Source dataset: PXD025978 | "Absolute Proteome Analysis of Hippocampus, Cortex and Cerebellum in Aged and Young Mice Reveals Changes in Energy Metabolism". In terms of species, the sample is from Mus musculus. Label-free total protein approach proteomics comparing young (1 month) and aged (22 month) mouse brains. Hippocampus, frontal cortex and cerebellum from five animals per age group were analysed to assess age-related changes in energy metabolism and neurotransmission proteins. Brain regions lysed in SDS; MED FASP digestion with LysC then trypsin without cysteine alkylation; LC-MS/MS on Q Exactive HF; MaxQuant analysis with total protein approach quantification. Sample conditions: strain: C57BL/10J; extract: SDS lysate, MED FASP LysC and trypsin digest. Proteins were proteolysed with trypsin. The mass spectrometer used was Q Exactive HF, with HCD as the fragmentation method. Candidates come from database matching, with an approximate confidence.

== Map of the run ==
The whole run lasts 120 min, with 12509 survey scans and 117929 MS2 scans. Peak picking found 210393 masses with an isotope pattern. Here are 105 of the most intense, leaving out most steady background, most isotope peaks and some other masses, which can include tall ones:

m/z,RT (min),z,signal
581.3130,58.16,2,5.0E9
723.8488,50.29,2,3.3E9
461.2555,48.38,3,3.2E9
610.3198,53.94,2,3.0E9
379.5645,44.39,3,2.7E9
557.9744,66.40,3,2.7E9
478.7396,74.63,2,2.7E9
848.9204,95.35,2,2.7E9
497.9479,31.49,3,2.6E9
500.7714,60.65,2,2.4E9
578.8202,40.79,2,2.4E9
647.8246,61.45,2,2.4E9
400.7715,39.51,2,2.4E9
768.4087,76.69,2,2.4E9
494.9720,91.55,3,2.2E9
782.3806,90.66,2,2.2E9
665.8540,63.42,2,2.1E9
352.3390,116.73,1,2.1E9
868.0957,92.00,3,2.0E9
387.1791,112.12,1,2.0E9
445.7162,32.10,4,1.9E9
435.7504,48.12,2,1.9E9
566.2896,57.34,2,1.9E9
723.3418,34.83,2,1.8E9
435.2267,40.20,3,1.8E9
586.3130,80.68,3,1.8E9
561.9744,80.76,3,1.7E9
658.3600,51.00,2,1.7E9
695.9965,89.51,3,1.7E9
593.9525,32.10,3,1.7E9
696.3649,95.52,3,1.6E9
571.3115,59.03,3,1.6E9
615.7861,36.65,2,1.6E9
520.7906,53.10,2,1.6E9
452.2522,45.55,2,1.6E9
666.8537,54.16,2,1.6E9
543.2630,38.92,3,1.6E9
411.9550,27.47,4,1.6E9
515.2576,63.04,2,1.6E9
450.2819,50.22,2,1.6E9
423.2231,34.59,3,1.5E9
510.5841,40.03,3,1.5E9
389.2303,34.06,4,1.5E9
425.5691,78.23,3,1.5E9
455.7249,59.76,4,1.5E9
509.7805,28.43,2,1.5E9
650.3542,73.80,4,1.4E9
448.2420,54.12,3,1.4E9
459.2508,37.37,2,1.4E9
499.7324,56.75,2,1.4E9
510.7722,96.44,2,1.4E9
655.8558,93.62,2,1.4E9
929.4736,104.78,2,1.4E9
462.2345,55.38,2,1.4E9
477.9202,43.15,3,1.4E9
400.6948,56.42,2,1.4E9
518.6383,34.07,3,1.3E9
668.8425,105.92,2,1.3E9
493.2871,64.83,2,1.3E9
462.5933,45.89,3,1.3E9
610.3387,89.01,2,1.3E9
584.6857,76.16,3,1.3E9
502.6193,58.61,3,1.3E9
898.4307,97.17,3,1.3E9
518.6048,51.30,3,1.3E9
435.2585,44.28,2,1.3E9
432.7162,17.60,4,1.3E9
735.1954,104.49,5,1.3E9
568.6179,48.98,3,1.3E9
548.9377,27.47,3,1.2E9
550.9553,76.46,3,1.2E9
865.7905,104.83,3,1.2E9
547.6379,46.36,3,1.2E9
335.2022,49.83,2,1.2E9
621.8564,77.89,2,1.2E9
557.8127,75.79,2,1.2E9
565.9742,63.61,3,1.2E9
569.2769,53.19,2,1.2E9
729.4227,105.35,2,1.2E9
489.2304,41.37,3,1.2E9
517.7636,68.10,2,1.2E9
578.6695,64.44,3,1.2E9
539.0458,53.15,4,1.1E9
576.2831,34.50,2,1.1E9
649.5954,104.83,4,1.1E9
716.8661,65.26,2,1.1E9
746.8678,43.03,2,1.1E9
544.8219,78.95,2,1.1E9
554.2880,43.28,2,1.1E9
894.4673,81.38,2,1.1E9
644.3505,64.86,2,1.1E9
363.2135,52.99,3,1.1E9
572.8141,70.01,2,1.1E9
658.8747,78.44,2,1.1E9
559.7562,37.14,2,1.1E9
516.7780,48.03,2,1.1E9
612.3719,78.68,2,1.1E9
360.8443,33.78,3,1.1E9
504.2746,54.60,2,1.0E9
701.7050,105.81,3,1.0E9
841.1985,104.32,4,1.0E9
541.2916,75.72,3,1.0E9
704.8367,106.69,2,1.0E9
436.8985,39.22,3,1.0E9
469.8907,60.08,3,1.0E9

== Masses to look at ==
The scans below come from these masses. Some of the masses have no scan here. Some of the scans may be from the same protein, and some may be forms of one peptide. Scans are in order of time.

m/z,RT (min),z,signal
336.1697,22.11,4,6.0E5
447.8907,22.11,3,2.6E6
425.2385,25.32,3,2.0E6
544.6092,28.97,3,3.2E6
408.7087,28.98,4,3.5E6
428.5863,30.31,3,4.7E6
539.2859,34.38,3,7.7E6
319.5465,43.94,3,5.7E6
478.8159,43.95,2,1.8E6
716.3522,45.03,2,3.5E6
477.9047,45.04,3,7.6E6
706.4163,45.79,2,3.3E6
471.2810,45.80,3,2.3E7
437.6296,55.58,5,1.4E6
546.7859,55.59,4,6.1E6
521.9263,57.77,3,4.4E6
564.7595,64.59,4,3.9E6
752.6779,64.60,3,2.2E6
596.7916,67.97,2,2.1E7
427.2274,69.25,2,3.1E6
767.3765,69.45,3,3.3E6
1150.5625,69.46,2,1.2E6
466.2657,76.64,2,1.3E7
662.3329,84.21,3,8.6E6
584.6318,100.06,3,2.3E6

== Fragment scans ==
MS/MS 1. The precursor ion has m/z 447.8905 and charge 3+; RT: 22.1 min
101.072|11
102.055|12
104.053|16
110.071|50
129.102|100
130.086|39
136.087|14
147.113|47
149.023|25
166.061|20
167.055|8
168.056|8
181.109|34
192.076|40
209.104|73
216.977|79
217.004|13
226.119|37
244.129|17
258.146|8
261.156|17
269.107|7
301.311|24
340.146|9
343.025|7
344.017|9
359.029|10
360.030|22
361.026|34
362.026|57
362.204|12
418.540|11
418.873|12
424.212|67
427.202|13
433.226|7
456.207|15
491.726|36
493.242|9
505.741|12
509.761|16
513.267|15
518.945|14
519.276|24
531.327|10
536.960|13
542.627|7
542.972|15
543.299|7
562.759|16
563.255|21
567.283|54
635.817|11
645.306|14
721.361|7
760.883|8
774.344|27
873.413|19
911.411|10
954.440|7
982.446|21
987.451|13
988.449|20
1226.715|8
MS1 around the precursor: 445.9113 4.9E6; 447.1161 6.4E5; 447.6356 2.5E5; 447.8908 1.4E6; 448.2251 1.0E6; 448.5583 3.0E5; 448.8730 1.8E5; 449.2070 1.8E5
Best candidate: AHMDRLEEVNK (0.99)
Source protein: Nitric oxide synthase 1 (Nos1, Q9Z0J4)
Fragment ions: y1-H2O+ (129.102), b2+ (209.104), y10+++ (424.212), y9++ (567.283), immonium H (110.071), y1+ (147.113), y1-NH3+ (130.086), b8++ (491.726), a2+ (181.109), b8+ (982.446), y2+ (261.156), y2-NH3+ (244.129), immonium M (104.053), b7++ (427.202), immonium E (102.055), y10++ (635.817), b3+ (340.146)

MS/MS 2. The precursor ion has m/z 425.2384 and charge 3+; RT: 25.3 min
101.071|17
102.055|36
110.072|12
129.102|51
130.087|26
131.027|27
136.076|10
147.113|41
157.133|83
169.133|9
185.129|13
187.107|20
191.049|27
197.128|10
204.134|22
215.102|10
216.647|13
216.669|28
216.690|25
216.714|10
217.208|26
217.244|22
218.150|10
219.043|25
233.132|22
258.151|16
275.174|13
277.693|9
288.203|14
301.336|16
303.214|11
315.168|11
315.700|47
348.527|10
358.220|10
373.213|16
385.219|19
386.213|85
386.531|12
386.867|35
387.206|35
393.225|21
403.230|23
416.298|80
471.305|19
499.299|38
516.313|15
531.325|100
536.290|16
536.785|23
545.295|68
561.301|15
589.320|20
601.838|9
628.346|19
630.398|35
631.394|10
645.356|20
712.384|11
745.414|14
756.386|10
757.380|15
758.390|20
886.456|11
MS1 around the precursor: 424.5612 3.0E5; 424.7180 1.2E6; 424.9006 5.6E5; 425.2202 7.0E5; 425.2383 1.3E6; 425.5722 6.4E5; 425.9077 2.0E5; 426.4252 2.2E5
Best candidate: AIQRIMTQQGK (0.90)
Source protein: Nitric oxide synthase 1 (Nos1, Q9Z0J4)
Fragment ions: a2+ (157.133), y9++ (545.295), y1-H2O+ (129.102), y1+ (147.113), y1-NH3+ (130.087), y9-NH3++ (536.785), y2+ (204.134), y2-NH3+ (187.107), immonium Q (101.071), y9-H2O++ (536.290), y5+ (561.301), b2+ (185.129), y3-NH3+ (315.168), y10++ (601.838)
Probable second peptide in the scan: RTQLEEIQQK/3 at m/z 424.90, with b3+ (386.213), y3+ (403.230), b4+ (499.299), y4+ (516.313), b5+ (628.346), y5+ (645.356), b6+ (757.380)

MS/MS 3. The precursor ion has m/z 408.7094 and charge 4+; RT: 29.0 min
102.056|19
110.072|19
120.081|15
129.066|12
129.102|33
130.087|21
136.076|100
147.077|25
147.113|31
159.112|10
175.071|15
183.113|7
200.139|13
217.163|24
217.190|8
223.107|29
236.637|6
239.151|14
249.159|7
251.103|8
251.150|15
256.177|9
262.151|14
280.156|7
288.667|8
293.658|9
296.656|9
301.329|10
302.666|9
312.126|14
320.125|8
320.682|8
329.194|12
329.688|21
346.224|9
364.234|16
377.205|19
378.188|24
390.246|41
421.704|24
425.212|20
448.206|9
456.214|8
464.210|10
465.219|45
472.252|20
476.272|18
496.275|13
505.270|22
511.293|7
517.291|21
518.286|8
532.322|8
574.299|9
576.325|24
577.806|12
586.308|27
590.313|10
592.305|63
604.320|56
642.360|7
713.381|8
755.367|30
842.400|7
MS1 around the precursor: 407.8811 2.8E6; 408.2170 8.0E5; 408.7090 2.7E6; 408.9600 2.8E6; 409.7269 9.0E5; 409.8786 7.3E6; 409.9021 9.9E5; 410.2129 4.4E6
Best candidate: VRFNSVSSYSDSRK (0.99)
Source protein: Nitric oxide synthase 1 (Nos1, Q9Z0J4)
Fragment ions: immonium Y (136.076), y5+ (592.305), b5+ (604.320), y8++ (465.219), y3+ (390.246), y1-H2O+ (129.102), y1+ (147.113), y6+ (755.367), int(SY-CO) (223.107), b5-H2O+ (586.308), int(SS-CO) (147.077), a5+ (576.325), y6++ (378.188), y7++ (421.704), y4+ (505.270), b4+ (517.291), y1-NH3+ (130.087), int(SS) (175.071), b2-NH3++ (120.081), b2-NH3+ (239.151), b2+ (256.177), b5++ (302.666), y5++ (296.656), y5-H2O+ (574.299), b5-H2O++ (293.658), y8-H2O++ (456.214), int(SY) (251.103), y7+ (842.400)

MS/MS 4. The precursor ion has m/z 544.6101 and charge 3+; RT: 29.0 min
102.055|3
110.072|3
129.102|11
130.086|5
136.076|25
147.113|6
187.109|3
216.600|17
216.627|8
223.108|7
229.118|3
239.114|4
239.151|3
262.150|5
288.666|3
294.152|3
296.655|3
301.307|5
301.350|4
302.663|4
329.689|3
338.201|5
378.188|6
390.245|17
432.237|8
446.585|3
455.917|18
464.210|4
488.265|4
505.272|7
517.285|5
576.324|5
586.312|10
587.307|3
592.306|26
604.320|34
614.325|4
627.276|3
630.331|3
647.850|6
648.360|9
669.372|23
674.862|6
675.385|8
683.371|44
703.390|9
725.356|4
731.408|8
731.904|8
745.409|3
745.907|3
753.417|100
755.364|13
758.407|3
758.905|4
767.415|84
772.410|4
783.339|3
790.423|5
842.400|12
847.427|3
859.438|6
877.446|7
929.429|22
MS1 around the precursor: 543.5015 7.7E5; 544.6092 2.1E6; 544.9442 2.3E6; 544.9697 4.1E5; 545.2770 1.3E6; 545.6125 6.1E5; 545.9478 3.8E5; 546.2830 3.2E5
Same neutral mass as scan 3, in a different charge state and at about the same time. Shared peaks include scan 3's y1+, y3+, y4+, y5+, y5++, y6+, y6++ and y7+.
Best candidate: VRFNSVSSYSDSRK (0.99)
Source protein: Nitric oxide synthase 1 (Nos1, Q9Z0J4)
Fragment ions: b5+ (604.320), y5+ (592.306), immonium Y (136.076), y8+ (929.429), y3+ (390.245), y6+ (755.364), y7+ (842.400), y1-H2O+ (129.102), b5-H2O+ (586.312), b6+ (703.390), y4+ (505.272), b8+ (877.446), b8-H2O+ (859.438), y1+ (147.113), y6++ (378.188), a5+ (576.324), b4+ (517.285), b7+ (790.423), y1-NH3+ (130.086), b7-H2O+ (772.410), b5++ (302.663), b2-NH3+ (239.151), b5-NH3++ (294.152), y5++ (296.655)

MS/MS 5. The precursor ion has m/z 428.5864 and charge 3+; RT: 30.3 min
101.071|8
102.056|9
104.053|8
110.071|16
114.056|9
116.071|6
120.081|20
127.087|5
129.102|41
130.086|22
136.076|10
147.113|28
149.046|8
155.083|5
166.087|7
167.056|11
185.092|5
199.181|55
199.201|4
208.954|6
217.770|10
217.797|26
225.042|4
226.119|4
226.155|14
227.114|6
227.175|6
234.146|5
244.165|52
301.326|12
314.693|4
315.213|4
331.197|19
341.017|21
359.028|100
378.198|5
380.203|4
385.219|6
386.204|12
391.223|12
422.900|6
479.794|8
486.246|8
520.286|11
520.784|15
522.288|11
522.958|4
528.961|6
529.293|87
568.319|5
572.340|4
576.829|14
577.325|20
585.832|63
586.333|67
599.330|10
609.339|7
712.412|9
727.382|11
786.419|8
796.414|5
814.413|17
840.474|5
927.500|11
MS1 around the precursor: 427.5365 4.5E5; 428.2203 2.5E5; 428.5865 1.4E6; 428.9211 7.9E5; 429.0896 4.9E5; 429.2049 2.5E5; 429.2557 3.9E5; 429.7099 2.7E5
Best candidate: LLSRQNLQSPK (0.99)
Source protein: Nitric oxide synthase 1 (Nos1, Q9Z0J4)
Fragment ions: y9++ (529.293), y10++ isotope (586.333), y10++ (585.832), a2+ (199.181), y2+ (244.165), y1-H2O+ (129.102), y1+ (147.113), y1-NH3+ (130.086), y10-NH3++ (577.325), y3+ (331.197), y9-H2O++ isotope (520.784), y2-H2O+ (226.155), y10-H2O++ (576.829), y9-H2O++ (520.286), b6+ (712.412), immonium Q (101.071), b2+ (227.175), y5+ (572.340)

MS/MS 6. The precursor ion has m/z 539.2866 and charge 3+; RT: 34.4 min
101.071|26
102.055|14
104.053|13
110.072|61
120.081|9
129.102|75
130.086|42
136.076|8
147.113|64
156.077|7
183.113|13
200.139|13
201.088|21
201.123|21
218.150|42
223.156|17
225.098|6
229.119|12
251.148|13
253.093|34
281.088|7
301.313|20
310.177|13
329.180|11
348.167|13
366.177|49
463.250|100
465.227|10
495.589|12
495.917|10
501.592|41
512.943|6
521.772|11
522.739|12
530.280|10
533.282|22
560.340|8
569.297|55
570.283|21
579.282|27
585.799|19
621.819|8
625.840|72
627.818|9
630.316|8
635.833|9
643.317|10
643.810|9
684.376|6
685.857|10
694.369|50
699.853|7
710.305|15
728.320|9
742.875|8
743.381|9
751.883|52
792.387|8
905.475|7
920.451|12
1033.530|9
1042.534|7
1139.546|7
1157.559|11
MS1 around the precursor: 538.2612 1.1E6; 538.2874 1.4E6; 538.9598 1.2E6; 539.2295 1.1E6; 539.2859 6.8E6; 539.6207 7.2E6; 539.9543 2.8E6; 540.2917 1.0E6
Best candidate: IDHIYREETLQAK (0.99)
Source protein: Nitric oxide synthase 1 (Nos1, Q9Z0J4)
Fragment ions: y11+++ (463.250), y1-H2O+ (129.102), y10++ (625.840), y1+ (147.113), immonium H (110.072), y9++ (569.297), y12++ (751.883), y11++ (694.369), b3+ (366.177), y1-NH3+ (130.086), y2+ (218.150), y12+++ (501.592), int(DH) (253.093), b9++ (579.282), immonium Q (101.071), p-H2O+++ (533.282), b9-H2O++ (570.283), a2+ (201.123), int(HI-CO) (223.156), immonium E (102.055), b3-H2O+ (348.167), y2-H2O+ (200.139), int(HI) (251.148), b2+ (229.119), b9+ (1157.559), y3-NH3+ (329.180), y11-NH3++ (685.857), y12-H2O++ isotope (743.381), immonium Y (136.076), y12-H2O++ (742.875), y5+ (560.340), b9-H2O+ (1139.546), b11++ (699.853), int(DH-CO) (225.098)

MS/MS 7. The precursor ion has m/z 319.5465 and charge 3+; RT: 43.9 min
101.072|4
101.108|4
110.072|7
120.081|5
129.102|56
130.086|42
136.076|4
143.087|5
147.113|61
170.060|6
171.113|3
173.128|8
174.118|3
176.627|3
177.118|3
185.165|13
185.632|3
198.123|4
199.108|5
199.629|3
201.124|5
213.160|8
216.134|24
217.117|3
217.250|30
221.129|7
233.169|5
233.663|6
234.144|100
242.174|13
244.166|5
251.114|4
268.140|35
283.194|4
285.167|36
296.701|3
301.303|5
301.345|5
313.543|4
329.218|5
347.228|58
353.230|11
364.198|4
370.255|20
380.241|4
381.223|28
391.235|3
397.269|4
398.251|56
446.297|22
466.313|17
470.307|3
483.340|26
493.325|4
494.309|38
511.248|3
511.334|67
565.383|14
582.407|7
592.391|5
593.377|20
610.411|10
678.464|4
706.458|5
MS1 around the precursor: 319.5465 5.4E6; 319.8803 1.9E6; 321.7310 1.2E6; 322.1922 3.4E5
Best candidate: QRLLVLSK (0.99)
Source protein: Nitric oxide synthase 1 (Nos1, Q9Z0J4)
Fragment ions: y2+ (234.144), b4+ (511.334), y1+ (147.113), y3+ (347.228), y1-H2O+ (129.102), b3+ (398.251), y1-NH3+ (130.086), b4-NH3+ (494.309), b2+ (285.167), b2-NH3+ (268.140), b3-NH3+ (381.223), a4+ (483.340), y2-H2O+ (216.134), y4+ (446.297), b5-NH3+ (593.377), a3+ (370.255), int(LV-CO) (185.165), int(LV) (213.160), int(LS-CO) (173.128), int(LS) (201.124), y3-H2O+ (329.218), b6-NH3+ (706.458), b2++ (143.087), b5-H2O+ (592.391), b4-H2O+ (493.325), p-H2O+++ (313.543), immonium K (101.108), a1+ (101.072), b3-H2O+ (380.241), y3++ (174.118), y2-NH3+ (217.117), b3++ (199.629), b5-H2O++ (296.701)

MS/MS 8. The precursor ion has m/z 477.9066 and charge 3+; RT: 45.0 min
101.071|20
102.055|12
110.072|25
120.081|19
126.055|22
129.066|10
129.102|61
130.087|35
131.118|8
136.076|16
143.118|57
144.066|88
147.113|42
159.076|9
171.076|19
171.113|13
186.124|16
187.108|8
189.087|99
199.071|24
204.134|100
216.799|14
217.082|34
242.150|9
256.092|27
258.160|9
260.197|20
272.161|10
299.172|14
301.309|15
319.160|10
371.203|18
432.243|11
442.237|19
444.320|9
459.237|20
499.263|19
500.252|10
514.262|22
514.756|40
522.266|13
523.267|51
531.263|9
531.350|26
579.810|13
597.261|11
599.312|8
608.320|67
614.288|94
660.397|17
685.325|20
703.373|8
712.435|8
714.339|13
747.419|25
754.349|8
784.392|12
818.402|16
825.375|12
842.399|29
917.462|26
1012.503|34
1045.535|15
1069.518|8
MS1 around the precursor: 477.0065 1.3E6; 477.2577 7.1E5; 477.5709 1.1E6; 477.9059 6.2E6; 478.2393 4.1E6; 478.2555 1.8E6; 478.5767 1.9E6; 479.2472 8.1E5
Best candidate: DTGIQVDRDLDGK (0.99)
Source protein: Nitric oxide synthase 1 (Nos1, Q9Z0J4)
Fragment ions: y2+ (204.134), a2+ (189.087), y11++ (608.320), y1-H2O+ (129.102), int(GI-CO) (143.118), y9++ (523.267), y1+ (147.113), y9-NH3++ (514.756), y1-NH3+ (130.087), b2+ (217.082), b3-H2O+ (256.092), y8+ (917.462), b2-H2O+ (199.071), y9-H2O++ (514.262), y8++ (459.237), immonium Q (101.071), y7+ (818.402), y2-H2O+ (186.124), y9+ (1045.535), int(GIQ) (299.172), int(GI) (171.113), y10++ (579.810), y4+ (432.243), y3+ (319.160), int(TGI) (272.161), int(IQ) (242.150), int(TG) (159.076), y11-H2O++ (599.312), y6+ (703.373), y2-NH3+ (187.108)
Probable second peptide in the scan: RDVAGDASESALLK/3 at m/z 477.92, with y2+ (260.197), b3+ (371.203), y4+ (444.320), b5+ (499.263), y5+ (531.350), b6+ (614.288), y6+ (660.397), b7+ (685.325), y7+ (747.419)

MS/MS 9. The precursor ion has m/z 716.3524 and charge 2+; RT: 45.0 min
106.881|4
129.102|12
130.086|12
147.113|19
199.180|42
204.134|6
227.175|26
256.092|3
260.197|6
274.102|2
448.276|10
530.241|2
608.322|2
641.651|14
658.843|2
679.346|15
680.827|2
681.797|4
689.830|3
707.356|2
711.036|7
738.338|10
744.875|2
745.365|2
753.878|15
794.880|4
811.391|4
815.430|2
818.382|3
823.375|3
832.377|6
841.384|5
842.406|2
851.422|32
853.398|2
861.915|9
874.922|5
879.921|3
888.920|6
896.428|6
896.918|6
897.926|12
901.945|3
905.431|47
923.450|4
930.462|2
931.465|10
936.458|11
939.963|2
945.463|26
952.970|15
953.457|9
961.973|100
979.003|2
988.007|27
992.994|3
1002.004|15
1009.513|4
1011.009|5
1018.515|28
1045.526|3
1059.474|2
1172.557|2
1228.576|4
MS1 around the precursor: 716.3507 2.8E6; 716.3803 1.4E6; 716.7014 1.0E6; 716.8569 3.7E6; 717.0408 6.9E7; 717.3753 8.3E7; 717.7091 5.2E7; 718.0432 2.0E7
The same neutral mass as scan 8, at another charge and at about the same time. Recurring here: scan 8's y1+, y2+, y9+ and y11++.
Best candidate: DTGIQVDRDLDGK (0.90)
Source protein: Nitric oxide synthase 1 (Nos1, Q9Z0J4)
Fragment ions: y1+ (147.113), y1-NH3+ (130.086), y1-H2O+ (129.102), y2+ (204.134), b11+ (1228.576), y9+ (1045.526), b3-H2O+ (256.092), y12++ (658.843), b3+ (274.102), y5-NH3+ (530.241), p-H2O++ (707.356), y11++ (608.322)

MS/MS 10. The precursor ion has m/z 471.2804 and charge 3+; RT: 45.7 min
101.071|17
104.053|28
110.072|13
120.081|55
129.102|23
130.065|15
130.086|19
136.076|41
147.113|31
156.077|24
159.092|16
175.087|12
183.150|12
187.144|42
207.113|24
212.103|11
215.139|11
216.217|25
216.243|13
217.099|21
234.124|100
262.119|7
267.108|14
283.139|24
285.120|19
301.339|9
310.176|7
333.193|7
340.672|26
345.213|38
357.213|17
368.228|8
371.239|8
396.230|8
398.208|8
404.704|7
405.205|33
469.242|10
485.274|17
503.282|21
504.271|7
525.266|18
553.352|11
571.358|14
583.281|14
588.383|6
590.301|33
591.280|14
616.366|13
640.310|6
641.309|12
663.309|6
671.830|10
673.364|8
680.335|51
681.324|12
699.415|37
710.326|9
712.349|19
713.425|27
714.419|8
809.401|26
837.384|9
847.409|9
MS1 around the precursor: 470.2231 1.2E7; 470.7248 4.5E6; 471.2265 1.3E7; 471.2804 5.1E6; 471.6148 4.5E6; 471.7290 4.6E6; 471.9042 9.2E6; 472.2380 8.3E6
Best candidate: TIRVTQPLGTPTK (0.99)
Source protein: Nitric oxide synthase 1 (Nos1, Q9Z0J4)
Fragment ions: a2+ (187.144), y3+ (345.213), b6+ (699.415), y1+ (147.113), y7+ (713.425), y1-H2O+ (129.102), y5+ (503.282), y1-NH3+ (130.086), y7++ (357.213), immonium Q (101.071), y5-H2O+ (485.274), b5+ (571.358), y6+ (616.366), b2+ (215.139), b3+ (371.239)

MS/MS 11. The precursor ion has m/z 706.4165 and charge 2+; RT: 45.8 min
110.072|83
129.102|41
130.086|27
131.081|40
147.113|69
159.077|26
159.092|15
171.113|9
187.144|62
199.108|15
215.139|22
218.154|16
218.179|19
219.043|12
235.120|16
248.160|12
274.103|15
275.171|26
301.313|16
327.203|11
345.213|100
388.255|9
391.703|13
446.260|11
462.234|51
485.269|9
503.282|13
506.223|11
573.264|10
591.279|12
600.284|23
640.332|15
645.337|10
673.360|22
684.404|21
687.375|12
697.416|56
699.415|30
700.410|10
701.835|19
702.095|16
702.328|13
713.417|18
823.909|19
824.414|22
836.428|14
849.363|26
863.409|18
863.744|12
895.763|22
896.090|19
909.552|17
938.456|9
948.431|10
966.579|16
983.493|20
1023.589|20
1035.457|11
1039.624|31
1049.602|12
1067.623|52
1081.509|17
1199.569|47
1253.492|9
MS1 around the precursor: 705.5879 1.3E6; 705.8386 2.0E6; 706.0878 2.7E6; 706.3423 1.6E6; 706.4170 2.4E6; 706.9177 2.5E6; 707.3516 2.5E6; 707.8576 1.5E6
Same neutral mass as scan 10, at another charge and at about the same time. Shared peaks include scan 10's b2+, b6+, y1+, y3+, y5+ and y7+.
Best candidate: TIRVTQPLGTPTK (0.99)
Source protein: Nitric oxide synthase 1 (Nos1, Q9Z0J4)
Fragment ions: y3+ (345.213), y1+ (147.113), a2+ (187.144), p-H2O++ (697.416), b10+ (1067.623), y1-H2O+ (129.102), a10+ (1039.624), b6+ (699.415), y1-NH3+ (130.086), b2+ (215.139), y10-H2O+ (1023.589), y7+ (713.417), b8+ (909.552), b9+ (966.579), y5+ (503.282), y2+ (248.160), b10-H2O+ (1049.602), y3-H2O+ (327.203), y4+ (446.260), y5-H2O+ (485.269)

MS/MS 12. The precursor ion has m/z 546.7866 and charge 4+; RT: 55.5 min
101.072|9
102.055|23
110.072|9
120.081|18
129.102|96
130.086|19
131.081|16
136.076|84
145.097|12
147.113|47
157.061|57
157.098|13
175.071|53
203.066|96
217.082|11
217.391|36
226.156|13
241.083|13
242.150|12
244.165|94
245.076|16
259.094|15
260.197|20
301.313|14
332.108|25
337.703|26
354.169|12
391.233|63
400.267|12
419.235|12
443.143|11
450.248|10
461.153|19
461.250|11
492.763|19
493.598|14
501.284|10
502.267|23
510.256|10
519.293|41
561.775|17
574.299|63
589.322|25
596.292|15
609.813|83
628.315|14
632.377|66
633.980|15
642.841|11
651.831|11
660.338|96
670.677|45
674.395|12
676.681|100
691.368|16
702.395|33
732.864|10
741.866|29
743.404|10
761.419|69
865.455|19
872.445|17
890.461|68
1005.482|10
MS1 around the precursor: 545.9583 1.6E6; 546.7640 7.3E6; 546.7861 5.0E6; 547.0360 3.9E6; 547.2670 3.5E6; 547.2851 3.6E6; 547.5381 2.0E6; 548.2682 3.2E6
Best candidate: GVFRELYTAYSREPDRPK (0.99)
Source protein: Nitric oxide synthase 1 (Nos1, Q9Z0J4)
Fragment ions: y16+++ (676.681), a2+ (129.102), y11++ (660.338), y2+ (244.165), immonium Y (136.076), y10++ (609.813), y9++ (574.299), y1+ (147.113), b6+ (702.395), y12++ (741.866), immonium E (102.055), y8++ (492.763), y1-NH3+ (130.086), b7+ (865.455), immonium F (120.081), b2+ (157.098), y2-H2O+ (226.156), y3+ (400.267), a6+ (674.395), y11-NH3++ (651.831), y12-H2O++ (732.864)
Probable second peptide in the scan: SDEELQFPK/2 at m/z 546.76, with b2+ (203.066), b3+ (332.108), y3+ (391.233), b4+ (461.153), y4+ (519.293), y5+ (632.377), y6+ (761.419), y7+ (890.461), y8+ (1005.482)

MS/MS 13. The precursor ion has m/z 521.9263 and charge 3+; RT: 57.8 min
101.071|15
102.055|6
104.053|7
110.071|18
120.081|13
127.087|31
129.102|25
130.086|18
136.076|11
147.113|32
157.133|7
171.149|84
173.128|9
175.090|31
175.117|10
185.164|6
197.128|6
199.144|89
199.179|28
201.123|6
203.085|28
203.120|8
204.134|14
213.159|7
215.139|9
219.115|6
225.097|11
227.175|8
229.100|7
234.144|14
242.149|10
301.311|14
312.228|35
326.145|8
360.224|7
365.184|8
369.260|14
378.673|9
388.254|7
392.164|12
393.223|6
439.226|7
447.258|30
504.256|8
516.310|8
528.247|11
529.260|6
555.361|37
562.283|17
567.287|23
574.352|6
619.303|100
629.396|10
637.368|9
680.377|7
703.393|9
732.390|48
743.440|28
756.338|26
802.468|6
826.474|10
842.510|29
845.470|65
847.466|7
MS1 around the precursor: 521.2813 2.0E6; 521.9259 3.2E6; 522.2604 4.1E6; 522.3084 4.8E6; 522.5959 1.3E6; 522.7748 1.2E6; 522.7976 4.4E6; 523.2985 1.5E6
Best candidate: TSHLQLQPMYMSK (0.99)
Source protein: Sodium/potassium-transporting ATPase subunit beta-1-interacting protein 2 (Nkain2, Q4PNJ2)
Fragment ions: y1+ (147.113), y6+ (756.338), y1-H2O+ (129.102), b5+ (567.287), immonium H (110.071), y1-NH3+ (130.086), immonium Q (101.071), y2+ (234.144), immonium Y (136.076), y4+ (528.247), y6++ (378.673), y3+ (365.184), b3+ (326.145), b6+ (680.377), immonium M (104.053), b4+ (439.226)

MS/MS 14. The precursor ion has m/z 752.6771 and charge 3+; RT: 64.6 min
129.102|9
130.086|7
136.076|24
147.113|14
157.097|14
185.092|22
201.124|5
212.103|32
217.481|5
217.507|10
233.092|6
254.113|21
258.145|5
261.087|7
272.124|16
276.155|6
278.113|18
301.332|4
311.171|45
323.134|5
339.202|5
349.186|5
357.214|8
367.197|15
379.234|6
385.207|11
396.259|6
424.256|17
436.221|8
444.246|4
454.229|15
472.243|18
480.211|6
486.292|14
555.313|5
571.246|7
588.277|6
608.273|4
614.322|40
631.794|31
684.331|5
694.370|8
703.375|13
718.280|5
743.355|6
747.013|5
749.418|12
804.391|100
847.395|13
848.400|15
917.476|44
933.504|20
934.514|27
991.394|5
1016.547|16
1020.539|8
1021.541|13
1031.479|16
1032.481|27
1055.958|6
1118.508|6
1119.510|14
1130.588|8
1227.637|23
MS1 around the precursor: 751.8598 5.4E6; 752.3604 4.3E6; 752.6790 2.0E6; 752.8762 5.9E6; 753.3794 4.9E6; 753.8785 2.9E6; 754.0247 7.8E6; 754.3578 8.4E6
Best candidate: MREGDELCGQEEAFRTWAK (0.60); or something unlisted (0.40)
Source protein: Nitric oxide synthase 1 (Nos1, Q9Z0J4), if the peptide is right
Fragment ions: y1+ (147.113), y1-H2O+ (129.102), y1-NH3+ (130.086), p-NH3+++ (747.013), y2-NH3+ (201.124), b9+ (991.394), b6+ (718.280)

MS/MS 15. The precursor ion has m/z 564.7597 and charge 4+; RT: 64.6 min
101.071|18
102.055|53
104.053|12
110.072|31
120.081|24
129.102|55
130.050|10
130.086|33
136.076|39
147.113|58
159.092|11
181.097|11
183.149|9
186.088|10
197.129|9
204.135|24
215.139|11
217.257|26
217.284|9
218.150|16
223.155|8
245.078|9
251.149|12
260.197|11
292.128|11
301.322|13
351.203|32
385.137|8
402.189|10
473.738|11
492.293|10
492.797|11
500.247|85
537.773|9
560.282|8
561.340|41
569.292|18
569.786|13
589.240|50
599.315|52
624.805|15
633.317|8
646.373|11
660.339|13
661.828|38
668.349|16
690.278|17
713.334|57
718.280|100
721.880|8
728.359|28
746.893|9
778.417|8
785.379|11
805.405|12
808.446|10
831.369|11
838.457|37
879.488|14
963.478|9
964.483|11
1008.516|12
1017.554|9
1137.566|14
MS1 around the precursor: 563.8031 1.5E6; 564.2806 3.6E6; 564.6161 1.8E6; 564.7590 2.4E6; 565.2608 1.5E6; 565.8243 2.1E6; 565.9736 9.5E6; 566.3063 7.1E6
Best candidate: MREGDELCGQEEAFRTWAK (0.99)
Source protein: Nitric oxide synthase 1 (Nos1, Q9Z0J4)
Fragment ions: b6+ (718.280), y1+ (147.113), y12++ (713.334), y1-H2O+ (129.102), immonium E (102.055), b5+ (589.240), y11++ (661.828), y1-NH3+ (130.086), immonium F (120.081), y9++ (569.292), immonium Q (101.071), y2+ (218.150), y10-NH3++ (624.805), y9+ (1137.566), y7+ (879.488), immonium M (104.053), y8+ (1008.516), immonium W (159.092), b7+ (831.369), y6+ (808.446), y10++ (633.317), y9-H2O++ (560.282)

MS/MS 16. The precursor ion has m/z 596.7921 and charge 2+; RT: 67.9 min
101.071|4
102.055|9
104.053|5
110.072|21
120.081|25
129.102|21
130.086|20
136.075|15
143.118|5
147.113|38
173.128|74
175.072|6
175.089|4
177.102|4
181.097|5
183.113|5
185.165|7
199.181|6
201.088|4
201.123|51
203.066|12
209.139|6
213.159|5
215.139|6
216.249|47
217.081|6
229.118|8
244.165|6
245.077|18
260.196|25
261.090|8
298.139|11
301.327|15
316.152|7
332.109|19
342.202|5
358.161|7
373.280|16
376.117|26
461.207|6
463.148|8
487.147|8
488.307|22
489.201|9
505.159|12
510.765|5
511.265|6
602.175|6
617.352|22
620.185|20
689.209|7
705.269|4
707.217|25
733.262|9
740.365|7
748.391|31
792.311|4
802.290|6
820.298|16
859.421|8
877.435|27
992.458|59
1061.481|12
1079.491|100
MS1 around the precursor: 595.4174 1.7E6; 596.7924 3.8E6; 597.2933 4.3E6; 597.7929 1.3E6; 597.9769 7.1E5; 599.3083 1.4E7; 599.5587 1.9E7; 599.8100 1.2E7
Best candidate: ISDEMEDIIK (0.99)
Source protein: Gamma-glutamylcyclotransferase (Ggct, Q9D7X8)
Fragment ions: y9+ (1079.491), a2+ (173.128), y8+ (992.458), b2+ (201.123), y1+ (147.113), y6+ (748.391), y7+ (877.435), int(DEM) (376.117), y2+ (260.196), y5+ (617.352), y4+ (488.307), y1-H2O+ (129.102), y1-NH3+ (130.086), int(SDE) (332.109), int(DE) (245.077), y3+ (373.280), b7+ (820.298), y9-H2O+ (1061.481), int(SD) (203.066), int(DEME) (505.159), b3-H2O+ (298.139), immonium E (102.055), int(MEDI) (489.201), int(EM) (261.090), int(DI) (229.118), int(SDEM) (463.148), y7-H2O+ (859.421), b3+ (316.152), int(EDI) (358.161), int(DE-CO) (217.081), int(SD-CO) (175.072), b7-H2O+ (802.290), immonium M (104.053), int(DII) (342.202), b2-H2O+ (183.113), a7+ (792.311), b6+ (705.269)

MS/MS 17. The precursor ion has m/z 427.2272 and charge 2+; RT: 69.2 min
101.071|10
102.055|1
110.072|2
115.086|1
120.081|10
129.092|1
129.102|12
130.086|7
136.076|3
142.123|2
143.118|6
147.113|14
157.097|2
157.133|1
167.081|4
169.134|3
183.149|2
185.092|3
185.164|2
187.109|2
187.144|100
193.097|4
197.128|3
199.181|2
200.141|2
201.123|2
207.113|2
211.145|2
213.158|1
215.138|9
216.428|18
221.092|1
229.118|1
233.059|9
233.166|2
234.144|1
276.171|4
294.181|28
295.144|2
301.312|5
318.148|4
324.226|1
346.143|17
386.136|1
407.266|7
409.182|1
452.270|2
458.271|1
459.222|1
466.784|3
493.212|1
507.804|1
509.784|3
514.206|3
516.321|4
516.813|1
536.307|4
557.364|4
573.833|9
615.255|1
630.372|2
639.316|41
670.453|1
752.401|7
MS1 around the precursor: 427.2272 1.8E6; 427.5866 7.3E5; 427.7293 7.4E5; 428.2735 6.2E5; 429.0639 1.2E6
Best candidate: TLCEIFK (0.99)
Source protein: Nitric oxide synthase 1 (Nos1, Q9Z0J4)
Fragment ions: a2+ (187.144), y5+ (639.316), y2+ (294.181), int(LCE) (346.143), y1+ (147.113), y1-H2O+ (129.102), immonium F (120.081), int(CE) (233.059), b2+ (215.138), y3+ (407.266), y6+ (752.401), y1-NH3+ (130.086), y2-H2O+ (276.171), y4+ (536.307), b3+ (318.148), b2-H2O+ (197.128), immonium E (102.055), int(CEIF) (493.212)

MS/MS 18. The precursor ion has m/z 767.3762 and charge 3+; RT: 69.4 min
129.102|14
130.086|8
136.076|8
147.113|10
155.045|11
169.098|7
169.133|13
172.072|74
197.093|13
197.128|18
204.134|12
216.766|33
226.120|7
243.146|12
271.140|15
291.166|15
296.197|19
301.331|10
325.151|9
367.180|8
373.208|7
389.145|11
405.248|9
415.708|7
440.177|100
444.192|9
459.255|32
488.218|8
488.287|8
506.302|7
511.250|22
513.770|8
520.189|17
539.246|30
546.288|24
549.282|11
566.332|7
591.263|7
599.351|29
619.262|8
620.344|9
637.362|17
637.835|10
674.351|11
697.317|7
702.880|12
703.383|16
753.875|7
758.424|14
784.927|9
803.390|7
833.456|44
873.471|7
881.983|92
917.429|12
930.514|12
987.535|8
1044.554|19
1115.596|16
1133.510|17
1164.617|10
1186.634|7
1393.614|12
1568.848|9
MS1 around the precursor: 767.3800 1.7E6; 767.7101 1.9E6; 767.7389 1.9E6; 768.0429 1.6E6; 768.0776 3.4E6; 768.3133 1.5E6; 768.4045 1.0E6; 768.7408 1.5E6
Best candidate: GNVPVVLNNPYSENEQSPASGK (0.99)
Source protein: Nitric oxide synthase 1 (Nos1, Q9Z0J4)
Fragment ions: b2+ (172.072), y5+ (459.255), y6+ (546.288), int(VPV) (296.197), int(PVVLNN) (637.362), y11+ (1133.510), y3+ (291.166), b3+ (271.140), y1-H2O+ (129.102), a3+ (243.146), y2+ (204.134), y9+ (917.429), y13+ (1393.614), b2-NH3+ (155.045), y7+ (674.351), y1+ (147.113), immonium Y (136.076), y1-NH3+ (130.086), b10-NH3+ (987.535), y8+ (803.390), b6+ (566.332), y13++ (697.317)

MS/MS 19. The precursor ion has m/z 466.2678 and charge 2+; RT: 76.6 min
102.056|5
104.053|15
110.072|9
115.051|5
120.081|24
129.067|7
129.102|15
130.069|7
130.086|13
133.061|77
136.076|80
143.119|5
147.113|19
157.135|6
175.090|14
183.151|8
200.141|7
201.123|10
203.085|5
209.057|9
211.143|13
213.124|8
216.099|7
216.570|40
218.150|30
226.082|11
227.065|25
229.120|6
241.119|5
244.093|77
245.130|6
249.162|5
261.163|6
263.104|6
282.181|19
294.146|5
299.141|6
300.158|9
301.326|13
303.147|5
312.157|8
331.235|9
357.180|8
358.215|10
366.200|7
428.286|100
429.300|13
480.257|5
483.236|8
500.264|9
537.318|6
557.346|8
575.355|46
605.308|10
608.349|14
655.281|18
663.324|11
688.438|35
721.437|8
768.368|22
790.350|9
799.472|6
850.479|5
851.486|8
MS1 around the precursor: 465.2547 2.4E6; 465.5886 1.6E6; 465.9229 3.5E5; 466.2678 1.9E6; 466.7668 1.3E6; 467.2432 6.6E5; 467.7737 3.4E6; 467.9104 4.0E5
Best candidate: DQLFPLAK (0.99)
Source protein: Nitric oxide synthase 1 (Nos1, Q9Z0J4)
Fragment ions: y4+ (428.286), b2+ (244.093), y5+ (575.355), y6+ (688.438), y2+ (218.150), b2-NH3+ (227.065), immonium F (120.081), int(PLA) (282.181), y1+ (147.113), y1-H2O+ (129.102), int(PL) (211.143), y1-NH3+ (130.086), b2-H2O+ (226.082), y2-NH3+ (201.123), int(LFP) (358.215), y3+ (331.235), int(PL-CO) (183.151), b3+ (357.180), a2+ (216.099), y2-H2O+ (200.141), y7-NH3+ (799.472), int(FP) (245.130)
Probable second peptide in the scan: MALDIEIAAYRK/3 at m/z 465.25, with b2+ (203.085), y4+ (537.318), y5+ (608.349), y6+ (721.437), y7+ (850.479)

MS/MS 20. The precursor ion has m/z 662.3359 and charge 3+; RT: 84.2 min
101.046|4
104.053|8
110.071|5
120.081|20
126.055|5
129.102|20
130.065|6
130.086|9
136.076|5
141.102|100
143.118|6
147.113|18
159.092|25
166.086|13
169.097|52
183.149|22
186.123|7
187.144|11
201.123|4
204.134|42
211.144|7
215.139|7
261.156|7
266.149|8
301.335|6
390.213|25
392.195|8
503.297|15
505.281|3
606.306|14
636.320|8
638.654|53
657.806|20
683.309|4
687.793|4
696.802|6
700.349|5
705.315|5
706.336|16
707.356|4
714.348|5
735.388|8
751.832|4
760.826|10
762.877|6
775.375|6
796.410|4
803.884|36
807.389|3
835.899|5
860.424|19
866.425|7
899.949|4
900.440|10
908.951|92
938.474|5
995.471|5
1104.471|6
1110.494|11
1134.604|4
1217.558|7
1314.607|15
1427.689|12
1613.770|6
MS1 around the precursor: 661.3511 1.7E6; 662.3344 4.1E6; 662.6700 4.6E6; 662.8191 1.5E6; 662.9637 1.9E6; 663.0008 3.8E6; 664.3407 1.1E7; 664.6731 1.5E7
Best candidate: APPLGGENDRVFNDLWGK (0.99)
Source protein: Nitric oxide synthase 1 (Nos1, Q9Z0J4)
Fragment ions: a2+ (141.102), y16++ (908.951), y17+++ (638.654), b2+ (169.097), y2+ (204.134), y14++ (803.884), y3+ (390.213), immonium W (159.092), int(PL-CO) (183.149), immonium F (120.081), y1-H2O+ (129.102), y15++ (860.424), y1+ (147.113), y4+ (503.297), y16+++ (606.306), y16-NH3++ (900.440), y1-NH3+ (130.086), b3+ (266.149), y2-H2O+ (186.123), int(PL) (211.144), y13++ (775.375), y16-H2O++ (899.949), y9+ (1134.604)

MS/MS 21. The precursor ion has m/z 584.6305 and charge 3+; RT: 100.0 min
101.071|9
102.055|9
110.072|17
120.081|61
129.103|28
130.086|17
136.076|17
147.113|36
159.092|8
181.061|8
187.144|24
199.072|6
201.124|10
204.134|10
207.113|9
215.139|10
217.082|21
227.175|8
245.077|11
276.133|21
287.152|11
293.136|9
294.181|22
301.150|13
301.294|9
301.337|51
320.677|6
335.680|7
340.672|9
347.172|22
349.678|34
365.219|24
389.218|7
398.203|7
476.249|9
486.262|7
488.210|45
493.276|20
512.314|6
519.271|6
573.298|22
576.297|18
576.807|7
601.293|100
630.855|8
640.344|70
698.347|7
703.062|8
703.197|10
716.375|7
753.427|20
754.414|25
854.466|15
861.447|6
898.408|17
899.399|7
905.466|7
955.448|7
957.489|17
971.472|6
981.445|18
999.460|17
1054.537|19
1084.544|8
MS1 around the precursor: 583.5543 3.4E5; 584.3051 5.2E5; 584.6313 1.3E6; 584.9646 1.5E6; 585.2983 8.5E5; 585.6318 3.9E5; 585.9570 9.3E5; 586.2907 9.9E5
Best candidate: DESRLPPCTIFQAFK (0.99)
Source protein: Nitric oxide synthase 1 (Nos1, Q9Z0J4)
Fragment ions: b5+ (601.293), y5+ (640.344), immonium F (120.081), b4+ (488.210), y1+ (147.113), b6++ (349.678), y1-H2O+ (129.103), y13++ (754.414), int(TI-CO) (187.144), y3+ (365.219), int(FQA) (347.172), a5+ (573.298), y2+ (294.181), a2+ (217.082), int(FQ) (276.133), y4+ (493.276), y6+ (753.427), y9+ (1054.537), y10++ (576.297), b9-H2O+ (981.445), b9+ (999.460), y1-NH3+ (130.086), y8+ (957.489), b8+ (898.408), b5++ (301.150), b2+ (245.077), int(TI) (215.139), immonium Q (101.071), immonium E (102.055), b6-H2O++ (340.672), y4-NH3+ (476.249), b7++ (398.203), int(IFQ) (389.218), b6+ (698.347), y5++ (320.677)

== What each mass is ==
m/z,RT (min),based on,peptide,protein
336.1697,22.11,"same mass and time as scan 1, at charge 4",AHMDRLEEVNK,Nos1
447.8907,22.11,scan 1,AHMDRLEEVNK,Nos1
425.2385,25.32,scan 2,AIQRIMTQQGK,Nos1
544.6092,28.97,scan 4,VRFNSVSSYSDSRK,Nos1
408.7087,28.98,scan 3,VRFNSVSSYSDSRK,Nos1
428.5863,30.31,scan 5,LLSRQNLQSPK,Nos1
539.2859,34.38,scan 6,IDHIYREETLQAK,Nos1
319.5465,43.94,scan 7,QRLLVLSK,Nos1
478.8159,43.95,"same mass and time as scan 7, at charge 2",QRLLVLSK,Nos1
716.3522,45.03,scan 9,DTGIQVDRDLDGK,Nos1
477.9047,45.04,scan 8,DTGIQVDRDLDGK,Nos1
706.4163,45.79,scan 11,TIRVTQPLGTPTK,Nos1
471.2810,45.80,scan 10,TIRVTQPLGTPTK,Nos1
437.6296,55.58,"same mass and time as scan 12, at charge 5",GVFRELYTAYSREPDRPK,Nos1
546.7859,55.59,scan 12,GVFRELYTAYSREPDRPK,Nos1
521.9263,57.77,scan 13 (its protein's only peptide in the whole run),TSHLQLQPMYMSK,Nkain2 (rests on one peptide)
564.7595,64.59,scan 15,MREGDELCGQEEAFRTWAK,Nos1
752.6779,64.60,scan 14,MREGDELCGQEEAFRTWAK (uncertain),"Nos1, if the peptide is right"
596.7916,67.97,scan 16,ISDEMEDIIK,Ggct
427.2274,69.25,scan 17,TLCEIFK,Nos1
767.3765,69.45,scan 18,GNVPVVLNNPYSENEQSPASGK,Nos1
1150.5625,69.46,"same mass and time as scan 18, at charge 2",GNVPVVLNNPYSENEQSPASGK,Nos1
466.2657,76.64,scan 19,DQLFPLAK,Nos1
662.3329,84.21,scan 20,APPLGGENDRVFNDLWGK,Nos1
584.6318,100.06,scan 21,DESRLPPCTIFQAFK,Nos1

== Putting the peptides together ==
- Scans 1, 2, 3, 4, 5, 6, 7, 8, 9, 10, 11, 12, 15, 17, 18, 19, 20 and 21: 15 peptides of Nitric oxide synthase 1 (Nos1, Q9Z0J4). These scans cover residues 119-131, 230-242, 246-285, 352-359, 376-386, 772-778, 843-856, 914-932, 997-1007, 1081-1095, 1123-1130, 1288-1300, 1303-1320 and 1361-1371 of its 1429 residues. Scan 14 may belong here too.